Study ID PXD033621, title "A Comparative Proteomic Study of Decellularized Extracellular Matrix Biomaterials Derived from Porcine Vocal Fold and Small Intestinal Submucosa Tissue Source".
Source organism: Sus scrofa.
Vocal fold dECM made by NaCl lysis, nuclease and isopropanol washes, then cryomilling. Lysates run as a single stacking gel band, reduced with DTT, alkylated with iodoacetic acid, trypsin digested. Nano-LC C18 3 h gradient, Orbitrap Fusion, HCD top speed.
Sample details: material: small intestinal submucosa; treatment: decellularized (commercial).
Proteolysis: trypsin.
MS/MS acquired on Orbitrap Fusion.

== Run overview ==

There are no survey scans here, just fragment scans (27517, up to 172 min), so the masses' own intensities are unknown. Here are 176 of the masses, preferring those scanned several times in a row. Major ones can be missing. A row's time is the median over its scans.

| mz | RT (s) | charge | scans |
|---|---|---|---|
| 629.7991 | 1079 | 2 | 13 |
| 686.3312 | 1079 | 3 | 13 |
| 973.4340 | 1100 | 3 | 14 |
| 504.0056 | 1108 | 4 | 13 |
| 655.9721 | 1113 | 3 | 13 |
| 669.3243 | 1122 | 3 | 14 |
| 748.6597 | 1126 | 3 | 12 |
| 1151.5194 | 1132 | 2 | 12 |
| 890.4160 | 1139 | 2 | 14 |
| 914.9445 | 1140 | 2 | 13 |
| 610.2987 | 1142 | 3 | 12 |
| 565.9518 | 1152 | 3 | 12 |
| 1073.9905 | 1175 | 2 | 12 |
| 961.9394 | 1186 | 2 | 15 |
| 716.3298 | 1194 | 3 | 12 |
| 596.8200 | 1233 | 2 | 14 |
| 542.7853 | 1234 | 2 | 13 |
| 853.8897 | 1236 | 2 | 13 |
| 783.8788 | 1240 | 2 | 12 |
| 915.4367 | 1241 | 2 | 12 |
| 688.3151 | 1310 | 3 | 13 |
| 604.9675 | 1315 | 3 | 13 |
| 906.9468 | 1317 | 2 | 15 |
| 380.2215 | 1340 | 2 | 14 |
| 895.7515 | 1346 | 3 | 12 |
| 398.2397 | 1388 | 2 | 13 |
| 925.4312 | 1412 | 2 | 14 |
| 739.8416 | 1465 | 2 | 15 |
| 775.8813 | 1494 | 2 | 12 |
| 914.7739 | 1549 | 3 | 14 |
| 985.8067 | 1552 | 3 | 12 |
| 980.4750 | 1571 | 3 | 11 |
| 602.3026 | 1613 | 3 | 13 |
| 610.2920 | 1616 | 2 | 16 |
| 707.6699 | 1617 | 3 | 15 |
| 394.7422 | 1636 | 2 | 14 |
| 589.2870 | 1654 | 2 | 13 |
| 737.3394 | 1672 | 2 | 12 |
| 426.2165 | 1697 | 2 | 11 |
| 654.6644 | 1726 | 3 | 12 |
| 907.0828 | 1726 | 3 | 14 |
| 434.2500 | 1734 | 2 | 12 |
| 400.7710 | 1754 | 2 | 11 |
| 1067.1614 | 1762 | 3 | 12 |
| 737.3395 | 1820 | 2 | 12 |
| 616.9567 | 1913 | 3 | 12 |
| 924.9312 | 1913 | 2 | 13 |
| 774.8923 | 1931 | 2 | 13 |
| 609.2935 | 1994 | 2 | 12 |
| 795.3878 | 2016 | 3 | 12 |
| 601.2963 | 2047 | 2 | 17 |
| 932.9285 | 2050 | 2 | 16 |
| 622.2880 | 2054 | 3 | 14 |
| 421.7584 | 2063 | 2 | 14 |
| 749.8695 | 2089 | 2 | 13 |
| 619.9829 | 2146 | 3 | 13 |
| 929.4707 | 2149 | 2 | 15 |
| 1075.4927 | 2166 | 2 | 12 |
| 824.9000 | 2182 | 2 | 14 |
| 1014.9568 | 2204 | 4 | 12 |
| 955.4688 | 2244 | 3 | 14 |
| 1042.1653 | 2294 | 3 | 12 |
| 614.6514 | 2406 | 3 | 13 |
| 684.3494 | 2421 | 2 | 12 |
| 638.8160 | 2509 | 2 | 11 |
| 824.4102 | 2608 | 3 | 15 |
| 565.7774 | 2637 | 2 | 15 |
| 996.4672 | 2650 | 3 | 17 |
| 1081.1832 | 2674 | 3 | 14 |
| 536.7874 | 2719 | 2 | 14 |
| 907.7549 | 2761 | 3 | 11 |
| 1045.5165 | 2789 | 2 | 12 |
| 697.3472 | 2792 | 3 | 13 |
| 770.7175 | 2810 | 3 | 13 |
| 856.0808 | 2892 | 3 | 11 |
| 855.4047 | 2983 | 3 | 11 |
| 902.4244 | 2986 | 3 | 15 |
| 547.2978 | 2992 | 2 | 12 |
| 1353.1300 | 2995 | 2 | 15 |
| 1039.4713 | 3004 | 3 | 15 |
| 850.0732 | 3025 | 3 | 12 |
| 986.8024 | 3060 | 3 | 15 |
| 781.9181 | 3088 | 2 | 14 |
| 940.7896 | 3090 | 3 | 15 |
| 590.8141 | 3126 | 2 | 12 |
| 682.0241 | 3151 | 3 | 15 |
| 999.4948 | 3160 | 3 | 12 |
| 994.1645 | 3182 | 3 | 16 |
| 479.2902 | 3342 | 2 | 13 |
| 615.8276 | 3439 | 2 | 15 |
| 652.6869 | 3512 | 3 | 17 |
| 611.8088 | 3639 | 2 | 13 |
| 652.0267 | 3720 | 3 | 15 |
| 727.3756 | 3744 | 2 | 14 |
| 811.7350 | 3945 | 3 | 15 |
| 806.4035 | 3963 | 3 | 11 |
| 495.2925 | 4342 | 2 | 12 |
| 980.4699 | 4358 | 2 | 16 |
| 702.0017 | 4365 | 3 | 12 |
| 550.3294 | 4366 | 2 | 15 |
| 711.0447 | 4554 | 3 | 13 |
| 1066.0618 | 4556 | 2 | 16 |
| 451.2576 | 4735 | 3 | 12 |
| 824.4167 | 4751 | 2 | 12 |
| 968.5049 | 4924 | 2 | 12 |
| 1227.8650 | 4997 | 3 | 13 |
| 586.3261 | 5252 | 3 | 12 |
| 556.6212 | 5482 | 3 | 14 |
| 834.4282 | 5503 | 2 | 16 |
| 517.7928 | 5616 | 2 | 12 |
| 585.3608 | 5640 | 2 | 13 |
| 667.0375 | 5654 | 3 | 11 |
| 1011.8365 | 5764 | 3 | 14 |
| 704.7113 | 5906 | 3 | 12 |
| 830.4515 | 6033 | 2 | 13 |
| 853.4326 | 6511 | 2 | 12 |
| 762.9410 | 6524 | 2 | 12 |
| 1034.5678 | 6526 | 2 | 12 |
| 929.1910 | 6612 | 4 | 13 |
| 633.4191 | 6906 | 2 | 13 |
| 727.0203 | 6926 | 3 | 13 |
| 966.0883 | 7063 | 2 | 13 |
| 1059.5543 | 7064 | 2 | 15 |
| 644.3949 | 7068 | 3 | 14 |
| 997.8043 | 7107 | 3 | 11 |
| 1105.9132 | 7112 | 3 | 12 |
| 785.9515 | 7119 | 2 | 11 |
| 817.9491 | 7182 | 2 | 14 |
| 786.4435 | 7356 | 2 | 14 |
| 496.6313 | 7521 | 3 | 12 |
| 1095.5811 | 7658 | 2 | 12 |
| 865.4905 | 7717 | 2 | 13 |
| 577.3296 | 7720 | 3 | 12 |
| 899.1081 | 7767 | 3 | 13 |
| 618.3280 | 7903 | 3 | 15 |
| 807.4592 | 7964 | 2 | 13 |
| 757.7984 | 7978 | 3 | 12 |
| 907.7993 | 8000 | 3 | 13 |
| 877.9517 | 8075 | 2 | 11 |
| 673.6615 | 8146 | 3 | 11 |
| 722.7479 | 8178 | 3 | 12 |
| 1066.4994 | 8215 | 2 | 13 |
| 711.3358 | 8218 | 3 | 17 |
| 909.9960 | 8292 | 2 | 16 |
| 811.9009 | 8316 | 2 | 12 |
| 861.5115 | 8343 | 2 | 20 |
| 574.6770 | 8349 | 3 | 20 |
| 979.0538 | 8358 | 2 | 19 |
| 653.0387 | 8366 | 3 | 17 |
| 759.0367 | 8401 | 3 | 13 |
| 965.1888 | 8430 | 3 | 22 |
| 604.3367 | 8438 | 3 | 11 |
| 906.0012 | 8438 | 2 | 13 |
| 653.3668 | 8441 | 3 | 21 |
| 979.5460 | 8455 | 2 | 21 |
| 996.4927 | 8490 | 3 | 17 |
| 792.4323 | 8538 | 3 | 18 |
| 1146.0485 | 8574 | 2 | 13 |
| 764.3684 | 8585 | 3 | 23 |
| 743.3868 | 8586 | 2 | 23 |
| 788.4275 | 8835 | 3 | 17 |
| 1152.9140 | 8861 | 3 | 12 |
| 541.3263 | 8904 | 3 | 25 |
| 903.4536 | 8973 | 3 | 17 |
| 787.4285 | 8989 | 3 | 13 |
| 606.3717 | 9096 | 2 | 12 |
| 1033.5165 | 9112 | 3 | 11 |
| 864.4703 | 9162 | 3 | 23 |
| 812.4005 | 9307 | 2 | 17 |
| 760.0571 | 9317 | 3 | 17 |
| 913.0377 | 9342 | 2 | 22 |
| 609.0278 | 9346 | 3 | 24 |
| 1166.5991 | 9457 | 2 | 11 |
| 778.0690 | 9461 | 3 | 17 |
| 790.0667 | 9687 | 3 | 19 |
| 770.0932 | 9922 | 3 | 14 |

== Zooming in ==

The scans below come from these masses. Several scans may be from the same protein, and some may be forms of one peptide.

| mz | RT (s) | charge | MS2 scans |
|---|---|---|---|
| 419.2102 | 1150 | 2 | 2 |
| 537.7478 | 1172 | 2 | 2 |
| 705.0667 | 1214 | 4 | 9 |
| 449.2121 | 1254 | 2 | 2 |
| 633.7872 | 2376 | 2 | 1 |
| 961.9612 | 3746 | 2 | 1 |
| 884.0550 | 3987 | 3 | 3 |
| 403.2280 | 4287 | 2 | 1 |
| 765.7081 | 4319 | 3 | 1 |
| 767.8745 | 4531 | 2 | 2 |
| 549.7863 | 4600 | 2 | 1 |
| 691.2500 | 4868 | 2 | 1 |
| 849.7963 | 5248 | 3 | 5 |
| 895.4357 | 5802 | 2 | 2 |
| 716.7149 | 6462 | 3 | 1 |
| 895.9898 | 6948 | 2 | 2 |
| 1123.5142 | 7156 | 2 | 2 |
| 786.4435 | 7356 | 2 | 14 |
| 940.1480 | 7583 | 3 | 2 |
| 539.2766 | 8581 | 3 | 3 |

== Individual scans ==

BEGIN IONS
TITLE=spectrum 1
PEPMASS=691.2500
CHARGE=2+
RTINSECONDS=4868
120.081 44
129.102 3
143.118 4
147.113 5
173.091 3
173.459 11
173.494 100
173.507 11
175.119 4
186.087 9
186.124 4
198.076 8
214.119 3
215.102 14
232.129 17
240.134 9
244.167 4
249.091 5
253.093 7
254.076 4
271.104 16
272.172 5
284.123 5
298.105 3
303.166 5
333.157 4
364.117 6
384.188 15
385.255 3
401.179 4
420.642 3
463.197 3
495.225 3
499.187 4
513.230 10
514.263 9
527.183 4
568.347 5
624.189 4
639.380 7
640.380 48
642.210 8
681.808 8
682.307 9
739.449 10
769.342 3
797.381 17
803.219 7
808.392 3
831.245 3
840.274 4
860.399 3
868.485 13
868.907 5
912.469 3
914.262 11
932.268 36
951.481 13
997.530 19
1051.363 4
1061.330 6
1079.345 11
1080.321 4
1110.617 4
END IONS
Best candidate: M(ox)TDYDC(cm)EFANV
Estimated probability: 0.99
Protein: Dermatopontin (DPT, P45846)
Interpreted peaks: 232.129 = y2, 303.166 = y3, 249.091 = b2, 364.117 = b3, 527.183 = b4, 642.210 = b5, 803.219 = b6, 932.268 = b7, 1079.345 = b8, 214.119 = y2-H2O, 215.102 = y2-NH3, 624.189 = b5-H2O, 914.262 = b7-H2O, 1061.330 = b8-H2O, 499.187 = a4, 333.157 = FAN internal, 120.081 = immonium F

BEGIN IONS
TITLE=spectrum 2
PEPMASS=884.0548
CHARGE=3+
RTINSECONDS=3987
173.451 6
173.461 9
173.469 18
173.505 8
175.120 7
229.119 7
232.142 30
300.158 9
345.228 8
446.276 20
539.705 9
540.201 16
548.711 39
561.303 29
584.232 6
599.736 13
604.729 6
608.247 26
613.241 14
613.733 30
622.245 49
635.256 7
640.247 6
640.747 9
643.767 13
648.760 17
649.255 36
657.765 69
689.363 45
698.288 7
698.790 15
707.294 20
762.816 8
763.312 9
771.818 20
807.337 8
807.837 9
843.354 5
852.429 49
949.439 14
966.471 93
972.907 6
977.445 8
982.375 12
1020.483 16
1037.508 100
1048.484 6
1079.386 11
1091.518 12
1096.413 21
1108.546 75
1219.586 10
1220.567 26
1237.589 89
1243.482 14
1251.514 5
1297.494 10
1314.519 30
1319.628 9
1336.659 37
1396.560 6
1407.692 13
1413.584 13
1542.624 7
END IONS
Best candidate: QM(ox)REM(diox)EENFAVEAANYQDTIGR
Estimated probability: 0.85
Protein: Vimentin (VIM, P02543)
Interpreted peaks: 175.120 = y1, 232.142 = y2, 345.228 = y3, 446.276 = y4, 561.303 = y5, 689.363 = y6, 852.429 = y7, 966.471 = y8, 1037.508 = y9, 1108.546 = y10, 1237.589 = y11, 1336.659 = y12, 1407.692 = y13, 982.375 = b7, 1096.413 = b8, 548.711 = b8++, 1243.482 = b9, 622.245 = b9++, 1314.519 = b10, 657.765 = b10++, 1413.584 = b11, 707.294 = b11++, 1542.624 = b12, 771.818 = b12++, 807.337 = b13++, 949.439 = y8-NH3, 1020.483 = y9-NH3, 1091.518 = y10-NH3, 1219.586 = y11-H2O, 1220.567 = y11-NH3, 1319.628 = y12-NH3, 1079.386 = b8-NH3, 539.705 = b8-H2O++, 540.201 = b8-NH3++, 613.241 = b9-H2O++, 613.733 = b9-NH3++, 1297.494 = b10-NH3, 648.760 = b10-H2O++, 649.255 = b10-NH3++, 1396.560 = b11-NH3, 698.288 = b11-H2O++, 698.790 = b11-NH3++, 762.816 = b12-H2O++, 763.312 = b12-NH3++, 972.907 = b16-NH3++, 229.119 = VE internal, 300.158 = AVE internal, 807.837 = b13++ 13C

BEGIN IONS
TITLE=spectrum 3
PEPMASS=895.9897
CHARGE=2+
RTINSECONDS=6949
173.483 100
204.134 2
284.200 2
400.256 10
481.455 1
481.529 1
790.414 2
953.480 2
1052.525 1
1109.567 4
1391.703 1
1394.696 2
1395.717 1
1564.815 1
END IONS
Best candidate: ILGLGDLGVYGM(diox)GIPVGK
Estimated probability: 0.85
Protein: Malic enzyme (A0A8D1Z6X9)
Interpreted peaks: 204.134 = y2, 400.256 = y4, 790.414 = y8, 953.480 = y9, 1052.525 = y10, 1109.567 = y11, 1394.696 = y14, 1564.815 = y16, 284.200 = b3, 1391.703 = b14

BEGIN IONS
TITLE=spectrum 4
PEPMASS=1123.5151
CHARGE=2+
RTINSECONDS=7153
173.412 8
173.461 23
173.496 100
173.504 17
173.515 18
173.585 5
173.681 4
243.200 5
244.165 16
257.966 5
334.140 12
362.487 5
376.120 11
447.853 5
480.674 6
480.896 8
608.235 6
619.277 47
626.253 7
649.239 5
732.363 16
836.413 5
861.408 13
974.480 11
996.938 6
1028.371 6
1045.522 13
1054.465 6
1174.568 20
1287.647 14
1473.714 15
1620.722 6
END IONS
Best candidate: EYFGEFGEIEAIELP(ox)M(ox)DPK
Estimated probability: 0.70
Protein: Heterogeneous nuclear ribonucleoprotein A/B (A0A8D0PR12), if the peptide is right
Interpreted peaks: 244.165 = y2, 619.277 = y5, 732.363 = y6, 861.408 = y7, 974.480 = y8, 1045.522 = y9, 1174.568 = y10, 1287.647 = y11, 1473.714 = y13, 626.253 = b5, 608.235 = b5-H2O, 1054.465 = b9-H2O, 334.140 = FGE internal, 376.120 = P(ox)M(ox)D internal

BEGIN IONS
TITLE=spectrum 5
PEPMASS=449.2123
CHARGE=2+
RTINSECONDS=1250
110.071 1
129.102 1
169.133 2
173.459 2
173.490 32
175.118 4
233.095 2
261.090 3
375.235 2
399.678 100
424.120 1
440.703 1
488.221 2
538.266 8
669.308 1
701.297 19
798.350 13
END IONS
Best candidate: VESMM(diox)LR
Estimated probability: 0.45
Alternatives: VESM(diox)MLR (prob. 0.35)
Protein: DNA polymerase zeta catalytic subunit (REV3L, F1RZP3), if the peptide is right
Interpreted peaks (best match): 175.118 = y1, 669.308 = y5, 798.350 = y6, 399.678 = y6++, 440.703 = parent-NH3++

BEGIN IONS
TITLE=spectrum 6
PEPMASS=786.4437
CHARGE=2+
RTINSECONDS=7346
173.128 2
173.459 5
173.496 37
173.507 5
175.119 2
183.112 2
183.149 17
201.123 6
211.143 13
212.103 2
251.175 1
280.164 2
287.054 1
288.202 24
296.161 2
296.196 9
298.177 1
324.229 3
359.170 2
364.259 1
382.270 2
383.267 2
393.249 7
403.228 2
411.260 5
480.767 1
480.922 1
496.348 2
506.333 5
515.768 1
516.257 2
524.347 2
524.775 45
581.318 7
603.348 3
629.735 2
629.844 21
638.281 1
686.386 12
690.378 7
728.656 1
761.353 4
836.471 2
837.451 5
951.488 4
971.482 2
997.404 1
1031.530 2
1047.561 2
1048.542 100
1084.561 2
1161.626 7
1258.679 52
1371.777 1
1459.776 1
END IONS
Best candidate: ISLPLPNFSSLN(deam)LR
Estimated probability: 0.99
Protein: Vimentin (VIM, P02543)
Interpreted peaks: 175.119 = y1, 288.202 = y2, 403.228 = y3, 603.348 = y5, 690.378 = y6, 837.451 = y7, 951.488 = y8, 1048.542 = y9, 524.775 = y9++, 1161.626 = y10, 581.318 = y10++, 1258.679 = y11, 629.844 = y11++, 686.386 = y12++, 201.123 = b2, 411.260 = b4, 524.347 = b5, 515.768 = y9-H2O++, 516.257 = y9-NH3++, 183.112 = b2-H2O, 296.196 = b3-H2O, 393.249 = b4-H2O, 506.333 = b5-H2O, 173.128 = a2, 383.267 = a4, 496.348 = a5, 183.149 = LP-CO internal, 211.143 = LP internal, 212.103 = PN internal, 280.164 = SLP-H2O internal, 298.177 = SLP internal, 324.229 = LPL internal, 359.170 = PNF internal

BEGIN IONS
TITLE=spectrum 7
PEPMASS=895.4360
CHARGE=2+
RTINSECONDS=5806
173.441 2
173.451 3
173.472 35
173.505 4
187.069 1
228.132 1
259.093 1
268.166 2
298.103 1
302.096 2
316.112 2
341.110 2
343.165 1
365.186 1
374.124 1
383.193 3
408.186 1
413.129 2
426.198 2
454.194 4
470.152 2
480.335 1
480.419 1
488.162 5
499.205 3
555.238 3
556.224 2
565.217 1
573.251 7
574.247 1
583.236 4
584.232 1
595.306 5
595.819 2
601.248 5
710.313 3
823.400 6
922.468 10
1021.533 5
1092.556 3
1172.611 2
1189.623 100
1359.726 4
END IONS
Best candidate: GDEEGIPAVVIDM(diox)SGLR
Estimated probability: 0.85
Protein: Lymphocyte cytosolic protein 1 (LCP1, A0A4X1SET8)
Interpreted peaks: 710.313 = y6, 823.400 = y7, 922.468 = y8, 1021.533 = y9, 1092.556 = y10, 1189.623 = y11, 595.306 = y11++, 1359.726 = y13, 302.096 = b3, 488.162 = b5, 601.248 = b6, 1172.611 = y11-NH3, 413.129 = b4-H2O, 470.152 = b5-H2O, 583.236 = b6-H2O, 573.251 = a6, 259.093 = EE internal, 268.166 = GIP internal, 298.103 = EEG-H2O internal, 316.112 = EEG internal

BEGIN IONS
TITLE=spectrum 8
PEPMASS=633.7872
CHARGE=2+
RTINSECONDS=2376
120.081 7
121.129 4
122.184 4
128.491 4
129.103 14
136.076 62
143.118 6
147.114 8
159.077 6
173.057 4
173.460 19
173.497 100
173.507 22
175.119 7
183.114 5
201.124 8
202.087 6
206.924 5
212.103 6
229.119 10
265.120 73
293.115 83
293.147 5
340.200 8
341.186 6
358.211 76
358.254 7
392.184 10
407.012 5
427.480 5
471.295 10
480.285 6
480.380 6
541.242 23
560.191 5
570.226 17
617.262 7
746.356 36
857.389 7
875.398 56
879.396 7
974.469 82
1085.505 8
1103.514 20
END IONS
Best candidate: YEVENC(cm)LPNK
Estimated probability: 0.99
Protein: Alpha-2-macroglobulin (A2M, A0A8D1JCS4)
Interpreted peaks: 147.114 = y1, 358.211 = y3, 471.295 = y4, 746.356 = y6, 875.398 = y7, 974.469 = y8, 1103.514 = y9, 293.115 = b2, 392.184 = b3, 129.103 = y1-H2O, 340.200 = y3-H2O, 341.186 = y3-NH3, 857.389 = y7-H2O, 1085.505 = y9-H2O, 617.262 = b5-H2O, 265.120 = a2, 201.124 = EV-CO internal, 212.103 = PN internal, 229.119 = EV internal, 136.076 = immonium Y

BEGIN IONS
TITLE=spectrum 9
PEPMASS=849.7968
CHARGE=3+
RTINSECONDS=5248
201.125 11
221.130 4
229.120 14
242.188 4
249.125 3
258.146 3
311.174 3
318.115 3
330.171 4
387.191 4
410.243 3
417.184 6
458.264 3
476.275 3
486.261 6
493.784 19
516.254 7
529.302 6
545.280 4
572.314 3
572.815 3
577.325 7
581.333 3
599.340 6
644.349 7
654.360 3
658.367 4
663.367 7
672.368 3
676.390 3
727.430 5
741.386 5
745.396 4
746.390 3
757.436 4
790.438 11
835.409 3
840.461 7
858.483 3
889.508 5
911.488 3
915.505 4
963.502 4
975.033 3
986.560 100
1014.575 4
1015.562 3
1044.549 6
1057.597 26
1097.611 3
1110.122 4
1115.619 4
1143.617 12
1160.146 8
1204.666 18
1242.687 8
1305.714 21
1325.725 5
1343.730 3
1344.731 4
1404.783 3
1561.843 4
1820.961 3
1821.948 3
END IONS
Best candidate: VETGVLKP(ox)GM(ox)VVTFAPVNVTTEVK
Estimated probability: 0.75
Protein: Elongation factor 1-alpha (A0A8D1FLJ0), if the peptide is right
Interpreted peaks: 476.275 = y4, 577.325 = y5, 676.390 = y6, 790.438 = y7, 889.508 = y8, 986.560 = y9, 493.784 = y9++, 1057.597 = y10, 529.302 = y10++, 1204.666 = y11, 1305.714 = y12, 1404.783 = y13, 1820.961 = y17, 975.033 = y18++, 1160.146 = y22++, 229.120 = b2, 330.171 = b3, 387.191 = b4, 486.261 = b5, 599.340 = b6, 1044.549 = b10, 1143.617 = b11, 572.314 = b11++, 1242.687 = b12, 1343.730 = b13, 672.368 = b13++, 1561.843 = b15, 458.264 = y4-H2O, 581.333 = b6-H2O, 1325.725 = b13-H2O, 663.367 = b13-H2O++, 201.125 = a2, 1115.619 = a11, 221.130 = TF-CO internal, 242.188 = LK internal, 249.125 = TF internal, 258.146 = TGV internal, 311.174 = PVN internal, 318.115 = P(ox)GM(ox) internal, 410.243 = PVNV internal, 417.184 = P(ox)GM(ox)V internal, 516.254 = P(ox)GM(ox)VV internal, 572.815 = b11++ 13C, 1344.731 = b13 13C

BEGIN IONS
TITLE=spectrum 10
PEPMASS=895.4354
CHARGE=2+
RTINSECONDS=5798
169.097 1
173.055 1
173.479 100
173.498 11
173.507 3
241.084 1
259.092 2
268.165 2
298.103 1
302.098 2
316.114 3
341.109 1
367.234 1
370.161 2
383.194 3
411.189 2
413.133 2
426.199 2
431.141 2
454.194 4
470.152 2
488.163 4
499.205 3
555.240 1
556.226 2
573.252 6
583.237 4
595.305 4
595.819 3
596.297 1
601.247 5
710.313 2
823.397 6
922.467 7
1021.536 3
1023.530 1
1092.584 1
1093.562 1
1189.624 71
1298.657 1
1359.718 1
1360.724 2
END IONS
The same precursor as scan 7 and at about the same time. Shared peaks include scan 7's b3, b5, b6, y6, y7, y8, y9 and y11.
Best candidate: GDEEGIPAVVIDM(diox)SGLR
Estimated probability: 0.85
Protein: Lymphocyte cytosolic protein 1 (LCP1, A0A4X1SET8)
Interpreted peaks: 710.313 = y6, 823.397 = y7, 922.467 = y8, 1021.536 = y9, 1189.624 = y11, 173.055 = b2, 302.098 = b3, 431.141 = b4, 488.163 = b5, 601.247 = b6, 413.133 = b4-H2O, 470.152 = b5-H2O, 583.237 = b6-H2O, 573.252 = a6, 169.097 = PA internal, 241.084 = EE-H2O internal, 259.092 = EE internal, 268.165 = GIP internal, 298.103 = EEG-H2O internal, 316.114 = EEG internal, 367.234 = PAVV internal

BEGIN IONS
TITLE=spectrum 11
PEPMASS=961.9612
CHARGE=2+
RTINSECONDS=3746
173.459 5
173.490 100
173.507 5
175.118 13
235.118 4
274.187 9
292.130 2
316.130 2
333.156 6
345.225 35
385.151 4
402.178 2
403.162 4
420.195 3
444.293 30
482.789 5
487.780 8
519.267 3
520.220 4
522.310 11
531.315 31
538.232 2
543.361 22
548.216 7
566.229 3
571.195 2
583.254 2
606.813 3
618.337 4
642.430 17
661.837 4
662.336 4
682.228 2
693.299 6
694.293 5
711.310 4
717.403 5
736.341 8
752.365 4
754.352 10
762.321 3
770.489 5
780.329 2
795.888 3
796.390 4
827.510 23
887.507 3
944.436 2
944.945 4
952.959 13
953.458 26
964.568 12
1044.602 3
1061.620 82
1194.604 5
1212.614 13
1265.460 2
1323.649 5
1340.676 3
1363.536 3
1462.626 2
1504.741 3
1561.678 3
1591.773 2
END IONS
Best candidate: QGFSYQC(triox)PHGQVVVAVR
Estimated probability: 0.90
Protein: Dermatopontin (DPT, P45846)
Interpreted peaks: 175.118 = y1, 274.187 = y2, 345.225 = y3, 444.293 = y4, 543.361 = y5, 642.430 = y6, 770.489 = y7, 827.510 = y8, 964.568 = y9, 482.789 = y9++, 1061.620 = y10, 531.315 = y10++, 1212.614 = y11, 606.813 = y11++, 1340.676 = y12, 752.365 = y13++, 795.888 = y14++, 333.156 = b3, 583.254 = b5, 711.310 = b6, 1044.602 = y10-NH3, 1323.649 = y12-NH3, 316.130 = b3-NH3, 402.178 = b4-H2O, 403.162 = b4-NH3, 566.229 = b5-NH3, 693.299 = b6-H2O, 1363.536 = b12-NH3, 1561.678 = b14-NH3, 952.959 = parent-H2O++, 953.458 = parent-NH3++, 235.118 = PH internal, 292.130 = YQ internal, 519.267 = PHGQV internal, 618.337 = PHGQVV internal, 796.390 = y14++ 13C

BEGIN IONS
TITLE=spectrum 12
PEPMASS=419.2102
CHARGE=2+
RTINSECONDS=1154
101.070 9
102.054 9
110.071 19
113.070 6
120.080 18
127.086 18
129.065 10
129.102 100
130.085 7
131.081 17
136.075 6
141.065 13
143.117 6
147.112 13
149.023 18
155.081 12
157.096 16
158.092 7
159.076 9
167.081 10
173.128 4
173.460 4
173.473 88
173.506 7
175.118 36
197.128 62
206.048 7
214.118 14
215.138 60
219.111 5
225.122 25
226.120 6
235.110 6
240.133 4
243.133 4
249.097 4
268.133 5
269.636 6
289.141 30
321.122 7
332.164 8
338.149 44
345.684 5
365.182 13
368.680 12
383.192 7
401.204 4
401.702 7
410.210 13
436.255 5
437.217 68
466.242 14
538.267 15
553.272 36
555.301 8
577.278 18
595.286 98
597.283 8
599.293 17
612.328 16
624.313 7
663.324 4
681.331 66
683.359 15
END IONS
Best candidate: ELGTVM(diox)R
Estimated probability: 0.90
Protein: Calmodulin 3 (CALM3, A0A8W4FCR3)
Interpreted peaks: 175.118 = y1, 338.149 = y2, 437.217 = y3, 538.267 = y4, 269.636 = y4++, 595.286 = y5, 243.133 = b2, 401.204 = b4, 158.092 = y1-NH3, 321.122 = y2-NH3, 577.278 = y5-H2O, 289.141 = y5-H2O++, 345.684 = y6-H2O++, 225.122 = b2-H2O, 383.192 = b4-H2O, 102.054 = a1, 215.138 = a2

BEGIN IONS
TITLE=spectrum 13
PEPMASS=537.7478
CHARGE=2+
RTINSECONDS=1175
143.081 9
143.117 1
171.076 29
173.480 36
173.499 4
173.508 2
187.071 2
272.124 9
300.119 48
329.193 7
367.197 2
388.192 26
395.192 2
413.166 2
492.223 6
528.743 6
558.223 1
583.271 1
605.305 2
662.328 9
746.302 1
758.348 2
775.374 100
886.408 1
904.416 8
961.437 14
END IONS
Best candidate: unknown

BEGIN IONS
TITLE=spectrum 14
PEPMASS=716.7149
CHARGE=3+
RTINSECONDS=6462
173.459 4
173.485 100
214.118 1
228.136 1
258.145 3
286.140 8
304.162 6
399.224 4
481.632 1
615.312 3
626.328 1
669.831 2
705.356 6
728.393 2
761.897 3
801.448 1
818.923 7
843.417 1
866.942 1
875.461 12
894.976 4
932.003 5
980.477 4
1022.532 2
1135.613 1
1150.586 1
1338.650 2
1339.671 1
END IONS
Best candidate: DGLILNIASTGIHDLPVDER
Estimated probability: 0.99
Protein: Polyunsaturated fatty acid lipoxygenase ALOX15 (ALOX15, P16469)
Interpreted peaks: 304.162 = y2, 615.312 = y5, 728.393 = y6, 843.417 = y7, 980.477 = y8, 1150.586 = y10, 669.831 = y12++, 705.356 = y13++, 761.897 = y14++, 818.923 = y15++, 875.461 = y16++, 932.003 = y17++, 286.140 = b3, 399.224 = b4, 866.942 = y16-NH3++, 258.145 = a3

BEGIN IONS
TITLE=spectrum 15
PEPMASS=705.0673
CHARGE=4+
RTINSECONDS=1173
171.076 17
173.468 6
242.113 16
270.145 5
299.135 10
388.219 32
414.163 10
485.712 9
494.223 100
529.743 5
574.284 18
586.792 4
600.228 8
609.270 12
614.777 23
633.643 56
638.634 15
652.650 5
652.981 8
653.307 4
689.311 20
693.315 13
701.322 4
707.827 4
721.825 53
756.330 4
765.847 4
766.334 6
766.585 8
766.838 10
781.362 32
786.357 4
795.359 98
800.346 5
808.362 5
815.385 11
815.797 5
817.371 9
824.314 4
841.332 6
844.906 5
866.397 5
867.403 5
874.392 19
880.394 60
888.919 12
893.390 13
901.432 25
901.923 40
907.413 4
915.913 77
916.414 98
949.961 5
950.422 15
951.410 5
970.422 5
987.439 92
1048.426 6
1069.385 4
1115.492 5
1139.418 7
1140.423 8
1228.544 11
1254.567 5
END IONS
Best candidate: unidentified

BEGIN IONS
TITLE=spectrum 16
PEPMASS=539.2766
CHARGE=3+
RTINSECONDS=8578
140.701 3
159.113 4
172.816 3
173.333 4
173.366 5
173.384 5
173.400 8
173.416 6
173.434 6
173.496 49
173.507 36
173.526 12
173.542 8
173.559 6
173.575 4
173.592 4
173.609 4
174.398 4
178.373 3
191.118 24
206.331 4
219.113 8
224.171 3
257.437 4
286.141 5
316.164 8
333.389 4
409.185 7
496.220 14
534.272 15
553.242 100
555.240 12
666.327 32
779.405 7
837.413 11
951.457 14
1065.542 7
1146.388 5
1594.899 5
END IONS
Best candidate: AFFSVLGDLLGSAM(diox)R
Estimated probability: 0.85
Protein: Alpha-2-macroglobulin (A2M, A0A8D1JCS4)
Interpreted peaks: 409.185 = y3, 496.220 = y4, 553.242 = y5, 666.327 = y6, 779.405 = y7, 951.457 = y9, 219.113 = b2, 837.413 = b8, 534.272 = b5-H2O, 191.118 = a2, 286.141 = LGD internal

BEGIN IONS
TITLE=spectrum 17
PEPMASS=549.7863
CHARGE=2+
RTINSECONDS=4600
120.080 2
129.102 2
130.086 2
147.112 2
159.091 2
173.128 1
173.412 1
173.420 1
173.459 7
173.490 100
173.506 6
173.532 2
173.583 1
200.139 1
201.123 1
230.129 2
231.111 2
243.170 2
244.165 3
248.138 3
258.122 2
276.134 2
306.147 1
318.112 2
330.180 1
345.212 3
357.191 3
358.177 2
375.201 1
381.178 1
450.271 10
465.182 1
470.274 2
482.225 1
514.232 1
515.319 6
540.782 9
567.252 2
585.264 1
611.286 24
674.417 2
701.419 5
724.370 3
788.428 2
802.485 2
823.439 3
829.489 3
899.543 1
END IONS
Best candidate: QFVIPGM(diox)FK
Estimated probability: 0.90
Protein: Cytoplasmic aconitate hydratase (ACO1, A0A8D1WH67)
Interpreted peaks: 147.112 = y1, 514.232 = y4, 611.286 = y5, 306.147 = y5++, 724.370 = y6, 823.439 = y7, 276.134 = b2, 375.201 = b3, 129.102 = y1-H2O, 130.086 = y1-NH3, 258.122 = b2-H2O, 357.191 = b3-H2O, 358.177 = b3-NH3, 470.274 = b4-H2O, 248.138 = a2, 540.782 = parent-H2O++, 318.112 = PGM(diox) internal, 465.182 = PGM(diox)F internal, 120.080 = immonium F

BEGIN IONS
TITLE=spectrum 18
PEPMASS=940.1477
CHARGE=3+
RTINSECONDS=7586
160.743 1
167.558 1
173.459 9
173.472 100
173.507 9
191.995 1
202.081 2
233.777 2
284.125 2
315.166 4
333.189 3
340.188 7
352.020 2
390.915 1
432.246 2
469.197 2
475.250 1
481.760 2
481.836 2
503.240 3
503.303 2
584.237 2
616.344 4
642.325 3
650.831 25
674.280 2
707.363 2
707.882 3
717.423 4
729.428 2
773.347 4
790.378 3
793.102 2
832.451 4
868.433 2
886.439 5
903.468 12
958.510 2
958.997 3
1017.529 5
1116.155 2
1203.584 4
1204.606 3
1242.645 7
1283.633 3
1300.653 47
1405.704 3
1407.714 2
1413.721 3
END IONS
Best candidate: SNLVGM(diox)GVIPLEYLPGENADTLGLTGR
Estimated probability: 0.75
Protein: Cytoplasmic aconitate hydratase (ACO1, A0A8D1WH67), if the peptide is right
Interpreted peaks: 333.189 = y3, 503.303 = y5, 717.423 = y7, 832.451 = y8, 1017.529 = y10, 1203.584 = y12, 1300.653 = y13, 650.831 = y13++, 1413.721 = y14, 707.363 = y14++, 958.510 = y18++, 202.081 = b2, 315.166 = b3, 790.378 = b8, 903.468 = b9, 1242.645 = b12, 1405.704 = b13, 1283.633 = y13-NH3, 642.325 = y13-NH3++, 674.280 = b7-NH3, 773.347 = b8-NH3, 886.439 = b9-NH3, 284.125 = PGE internal, 340.188 = PLE internal

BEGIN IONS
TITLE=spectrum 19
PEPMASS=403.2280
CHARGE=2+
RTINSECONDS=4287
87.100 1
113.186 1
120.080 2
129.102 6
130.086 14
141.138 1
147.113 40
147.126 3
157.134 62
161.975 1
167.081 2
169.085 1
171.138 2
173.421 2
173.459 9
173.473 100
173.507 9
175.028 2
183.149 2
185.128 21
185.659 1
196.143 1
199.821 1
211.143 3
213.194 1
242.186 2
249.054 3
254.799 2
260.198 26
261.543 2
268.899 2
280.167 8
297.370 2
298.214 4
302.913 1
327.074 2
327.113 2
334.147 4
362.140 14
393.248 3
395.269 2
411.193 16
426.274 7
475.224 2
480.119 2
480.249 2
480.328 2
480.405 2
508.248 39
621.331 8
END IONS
Best candidate: AIIPC(triox)IK
Estimated probability: 0.45
Alternatives: AILPC(triox)IK (prob. 0.45)
Protein: RNA helicase (A0A8D1XGK8)
Interpreted peaks (best match): 147.113 = y1, 260.198 = y2, 411.193 = y3, 508.248 = y4, 621.331 = y5, 185.128 = b2, 298.214 = b3, 395.269 = b4, 129.102 = y1-H2O, 130.086 = y1-NH3, 242.186 = y2-H2O, 157.134 = a2, 249.054 = PC(triox) internal, 362.140 = IPC(triox) internal, 475.224 = IIPC(triox) internal

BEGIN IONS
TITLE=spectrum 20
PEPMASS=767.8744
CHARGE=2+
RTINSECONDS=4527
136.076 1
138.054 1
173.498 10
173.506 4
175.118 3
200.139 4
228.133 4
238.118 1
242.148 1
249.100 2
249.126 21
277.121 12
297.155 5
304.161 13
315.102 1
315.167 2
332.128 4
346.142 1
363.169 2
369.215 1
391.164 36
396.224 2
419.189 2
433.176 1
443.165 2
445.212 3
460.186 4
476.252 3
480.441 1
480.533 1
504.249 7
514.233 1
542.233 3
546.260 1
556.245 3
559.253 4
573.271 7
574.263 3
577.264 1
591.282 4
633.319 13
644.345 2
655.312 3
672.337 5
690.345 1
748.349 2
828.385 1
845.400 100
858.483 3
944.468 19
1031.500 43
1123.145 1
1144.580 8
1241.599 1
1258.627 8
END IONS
Best candidate: M(diox)INLSVPDTIDER
Estimated probability: 0.85
Protein: Lymphocyte cytosolic protein 1 (LCP1, A0A4X1SET8)
Interpreted peaks: 175.118 = y1, 304.161 = y2, 419.189 = y3, 633.319 = y5, 748.349 = y6, 845.400 = y7, 944.468 = y8, 1031.500 = y9, 1144.580 = y10, 1258.627 = y11, 277.121 = b2, 391.164 = b3, 504.249 = b4, 591.282 = b5, 690.345 = b6, 1241.599 = y11-NH3, 573.271 = b5-H2O, 672.337 = b6-H2O, 249.126 = a2, 363.169 = a3, 476.252 = a4, 200.139 = IN-CO internal, 228.133 = IN internal, 297.155 = NLS-H2O internal, 315.167 = NLS internal

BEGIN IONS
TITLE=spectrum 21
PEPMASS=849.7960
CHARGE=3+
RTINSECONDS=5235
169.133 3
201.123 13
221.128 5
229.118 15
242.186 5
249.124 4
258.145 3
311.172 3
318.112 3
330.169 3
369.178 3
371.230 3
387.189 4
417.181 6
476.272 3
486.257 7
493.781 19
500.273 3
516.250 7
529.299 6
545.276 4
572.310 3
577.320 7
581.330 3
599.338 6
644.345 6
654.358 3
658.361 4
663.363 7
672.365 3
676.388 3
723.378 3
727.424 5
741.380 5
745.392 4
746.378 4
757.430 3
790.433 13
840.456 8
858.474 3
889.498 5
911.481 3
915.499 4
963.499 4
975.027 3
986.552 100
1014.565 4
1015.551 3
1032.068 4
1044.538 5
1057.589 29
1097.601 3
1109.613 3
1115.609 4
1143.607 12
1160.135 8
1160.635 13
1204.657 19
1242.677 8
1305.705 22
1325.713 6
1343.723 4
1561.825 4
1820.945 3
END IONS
Best candidate: VETGVLKPGM(diox)VVTFAPVNVTTEVK
Estimated probability: 0.85
Protein: Elongation factor 1-alpha (A0A8D1FLJ0)
Interpreted peaks: 476.272 = y4, 577.320 = y5, 676.388 = y6, 790.433 = y7, 889.498 = y8, 986.552 = y9, 493.781 = y9++, 1057.589 = y10, 529.299 = y10++, 1204.657 = y11, 1305.705 = y12, 1820.945 = y17, 975.027 = y18++, 1109.613 = y21++, 1160.135 = y22++, 229.118 = b2, 330.169 = b3, 387.189 = b4, 486.257 = b5, 599.338 = b6, 1044.538 = b10, 1143.607 = b11, 572.310 = b11++, 1242.677 = b12, 1343.723 = b13, 672.365 = b13++, 1561.825 = b15, 644.345 = y12-H2O++, 369.178 = b4-H2O, 581.330 = b6-H2O, 1325.713 = b13-H2O, 663.363 = b13-H2O++, 201.123 = a2, 1115.609 = a11, 221.128 = TF-CO internal, 242.186 = LK internal, 249.124 = TF internal, 258.145 = TGV internal, 311.172 = PVN internal, 318.112 = PGM(diox) internal, 371.230 = TGVL internal, 417.181 = PGM(diox)V internal, 516.250 = PGM(diox)VV internal, 1160.635 = y22++ 13C

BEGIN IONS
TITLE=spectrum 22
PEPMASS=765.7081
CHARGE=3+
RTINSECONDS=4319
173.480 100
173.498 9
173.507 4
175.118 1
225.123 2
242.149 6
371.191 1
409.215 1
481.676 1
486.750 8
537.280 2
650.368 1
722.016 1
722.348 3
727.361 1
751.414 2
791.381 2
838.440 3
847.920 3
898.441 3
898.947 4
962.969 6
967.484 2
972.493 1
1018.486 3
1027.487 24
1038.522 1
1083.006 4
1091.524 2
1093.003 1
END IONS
Best candidate: LQEETLQ(deam)REEAESTLQSFR
Estimated probability: 0.90
Protein: Vimentin (VIM, P02543)
Interpreted peaks: 175.118 = y1, 409.215 = y3, 537.280 = y4, 650.368 = y5, 751.414 = y6, 838.440 = y7, 967.484 = y8, 1038.522 = y9, 791.381 = y13++, 847.920 = y14++, 898.441 = y15++, 962.969 = y16++, 1027.487 = y17++, 1091.524 = y18++, 242.149 = b2, 371.191 = b3, 1018.486 = y17-H2O++, 1083.006 = y18-NH3++, 225.123 = b2-NH3, 898.947 = y15++ 13C

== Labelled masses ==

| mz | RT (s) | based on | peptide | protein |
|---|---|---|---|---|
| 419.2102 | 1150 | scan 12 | ELGTVM(diox)R | CALM3 |
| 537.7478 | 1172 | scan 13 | unknown | - |
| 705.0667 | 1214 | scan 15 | unknown | - |
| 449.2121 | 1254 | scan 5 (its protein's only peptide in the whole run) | VESMM(diox)LR (only a guess) | REV3L, if the peptide is right (rests on one peptide) |
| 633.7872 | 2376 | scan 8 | YEVENC(cm)LPNK | A2M |
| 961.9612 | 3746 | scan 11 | QGFSYQC(triox)PHGQVVVAVR | DPT |
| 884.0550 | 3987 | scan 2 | QM(ox)REM(diox)EENFAVEAANYQDTIGR | VIM |
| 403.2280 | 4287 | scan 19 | AIIPC(triox)IK (I or L uncertain) | RNA helicase (A0A8D1XGK8) |
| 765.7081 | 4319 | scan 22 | LQEETLQ(deam)REEAESTLQSFR | VIM |
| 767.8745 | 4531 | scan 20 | M(diox)INLSVPDTIDER | LCP1 |
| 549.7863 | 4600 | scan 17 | QFVIPGM(diox)FK | ACO1 |
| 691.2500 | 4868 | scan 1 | M(ox)TDYDC(cm)EFANV | DPT |
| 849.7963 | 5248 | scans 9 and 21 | VETGVLKPGM(diox)VVTFAPVNVTTEVK | Elongation factor 1-alpha (A0A8D1FLJ0) |
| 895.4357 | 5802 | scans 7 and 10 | GDEEGIPAVVIDM(diox)SGLR | LCP1 |
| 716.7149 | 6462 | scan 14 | DGLILNIASTGIHDLPVDER | ALOX15 |
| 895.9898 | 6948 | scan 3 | ILGLGDLGVYGM(diox)GIPVGK | Malic enzyme (A0A8D1Z6X9) |
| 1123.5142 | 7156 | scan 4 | EYFGEFGEIEAIELP(ox)M(ox)DPK (uncertain) | Heterogeneous nuclear ribonucleoprotein A/B (A0A8D0PR12), if the peptide is right |
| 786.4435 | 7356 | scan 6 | ISLPLPNFSSLN(deam)LR | VIM |
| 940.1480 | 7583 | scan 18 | SNLVGM(diox)GVIPLEYLPGENADTLGLTGR (uncertain) | ACO1, if the peptide is right |
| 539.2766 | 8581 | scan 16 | AFFSVLGDLLGSAM(diox)R | A2M |

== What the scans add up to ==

- Scans 1 and 11: 2 peptides of Dermatopontin (DPT, P45846). These scans cover residues 26-42 and 173-183 of its 183 residues.
- Scans 2, 6 and 22: 3 peptides of Vimentin (VIM, P02543). These scans cover residues 189-207, 343-364 and 411-424 of its 466 residues.
- Scans 7, 10 and 20: 2 peptides of Lymphocyte cytosolic protein 1 (LCP1, A0A4X1SET8). These scans cover residues 206-218 and 359-375 of its 676 residues.
- Scans 8 and 16: 2 peptides of Alpha-2-macroglobulin (A2M, A0A8D1JCS4). These scans cover residues 606-615 and 999-1013 of its 1526 residues.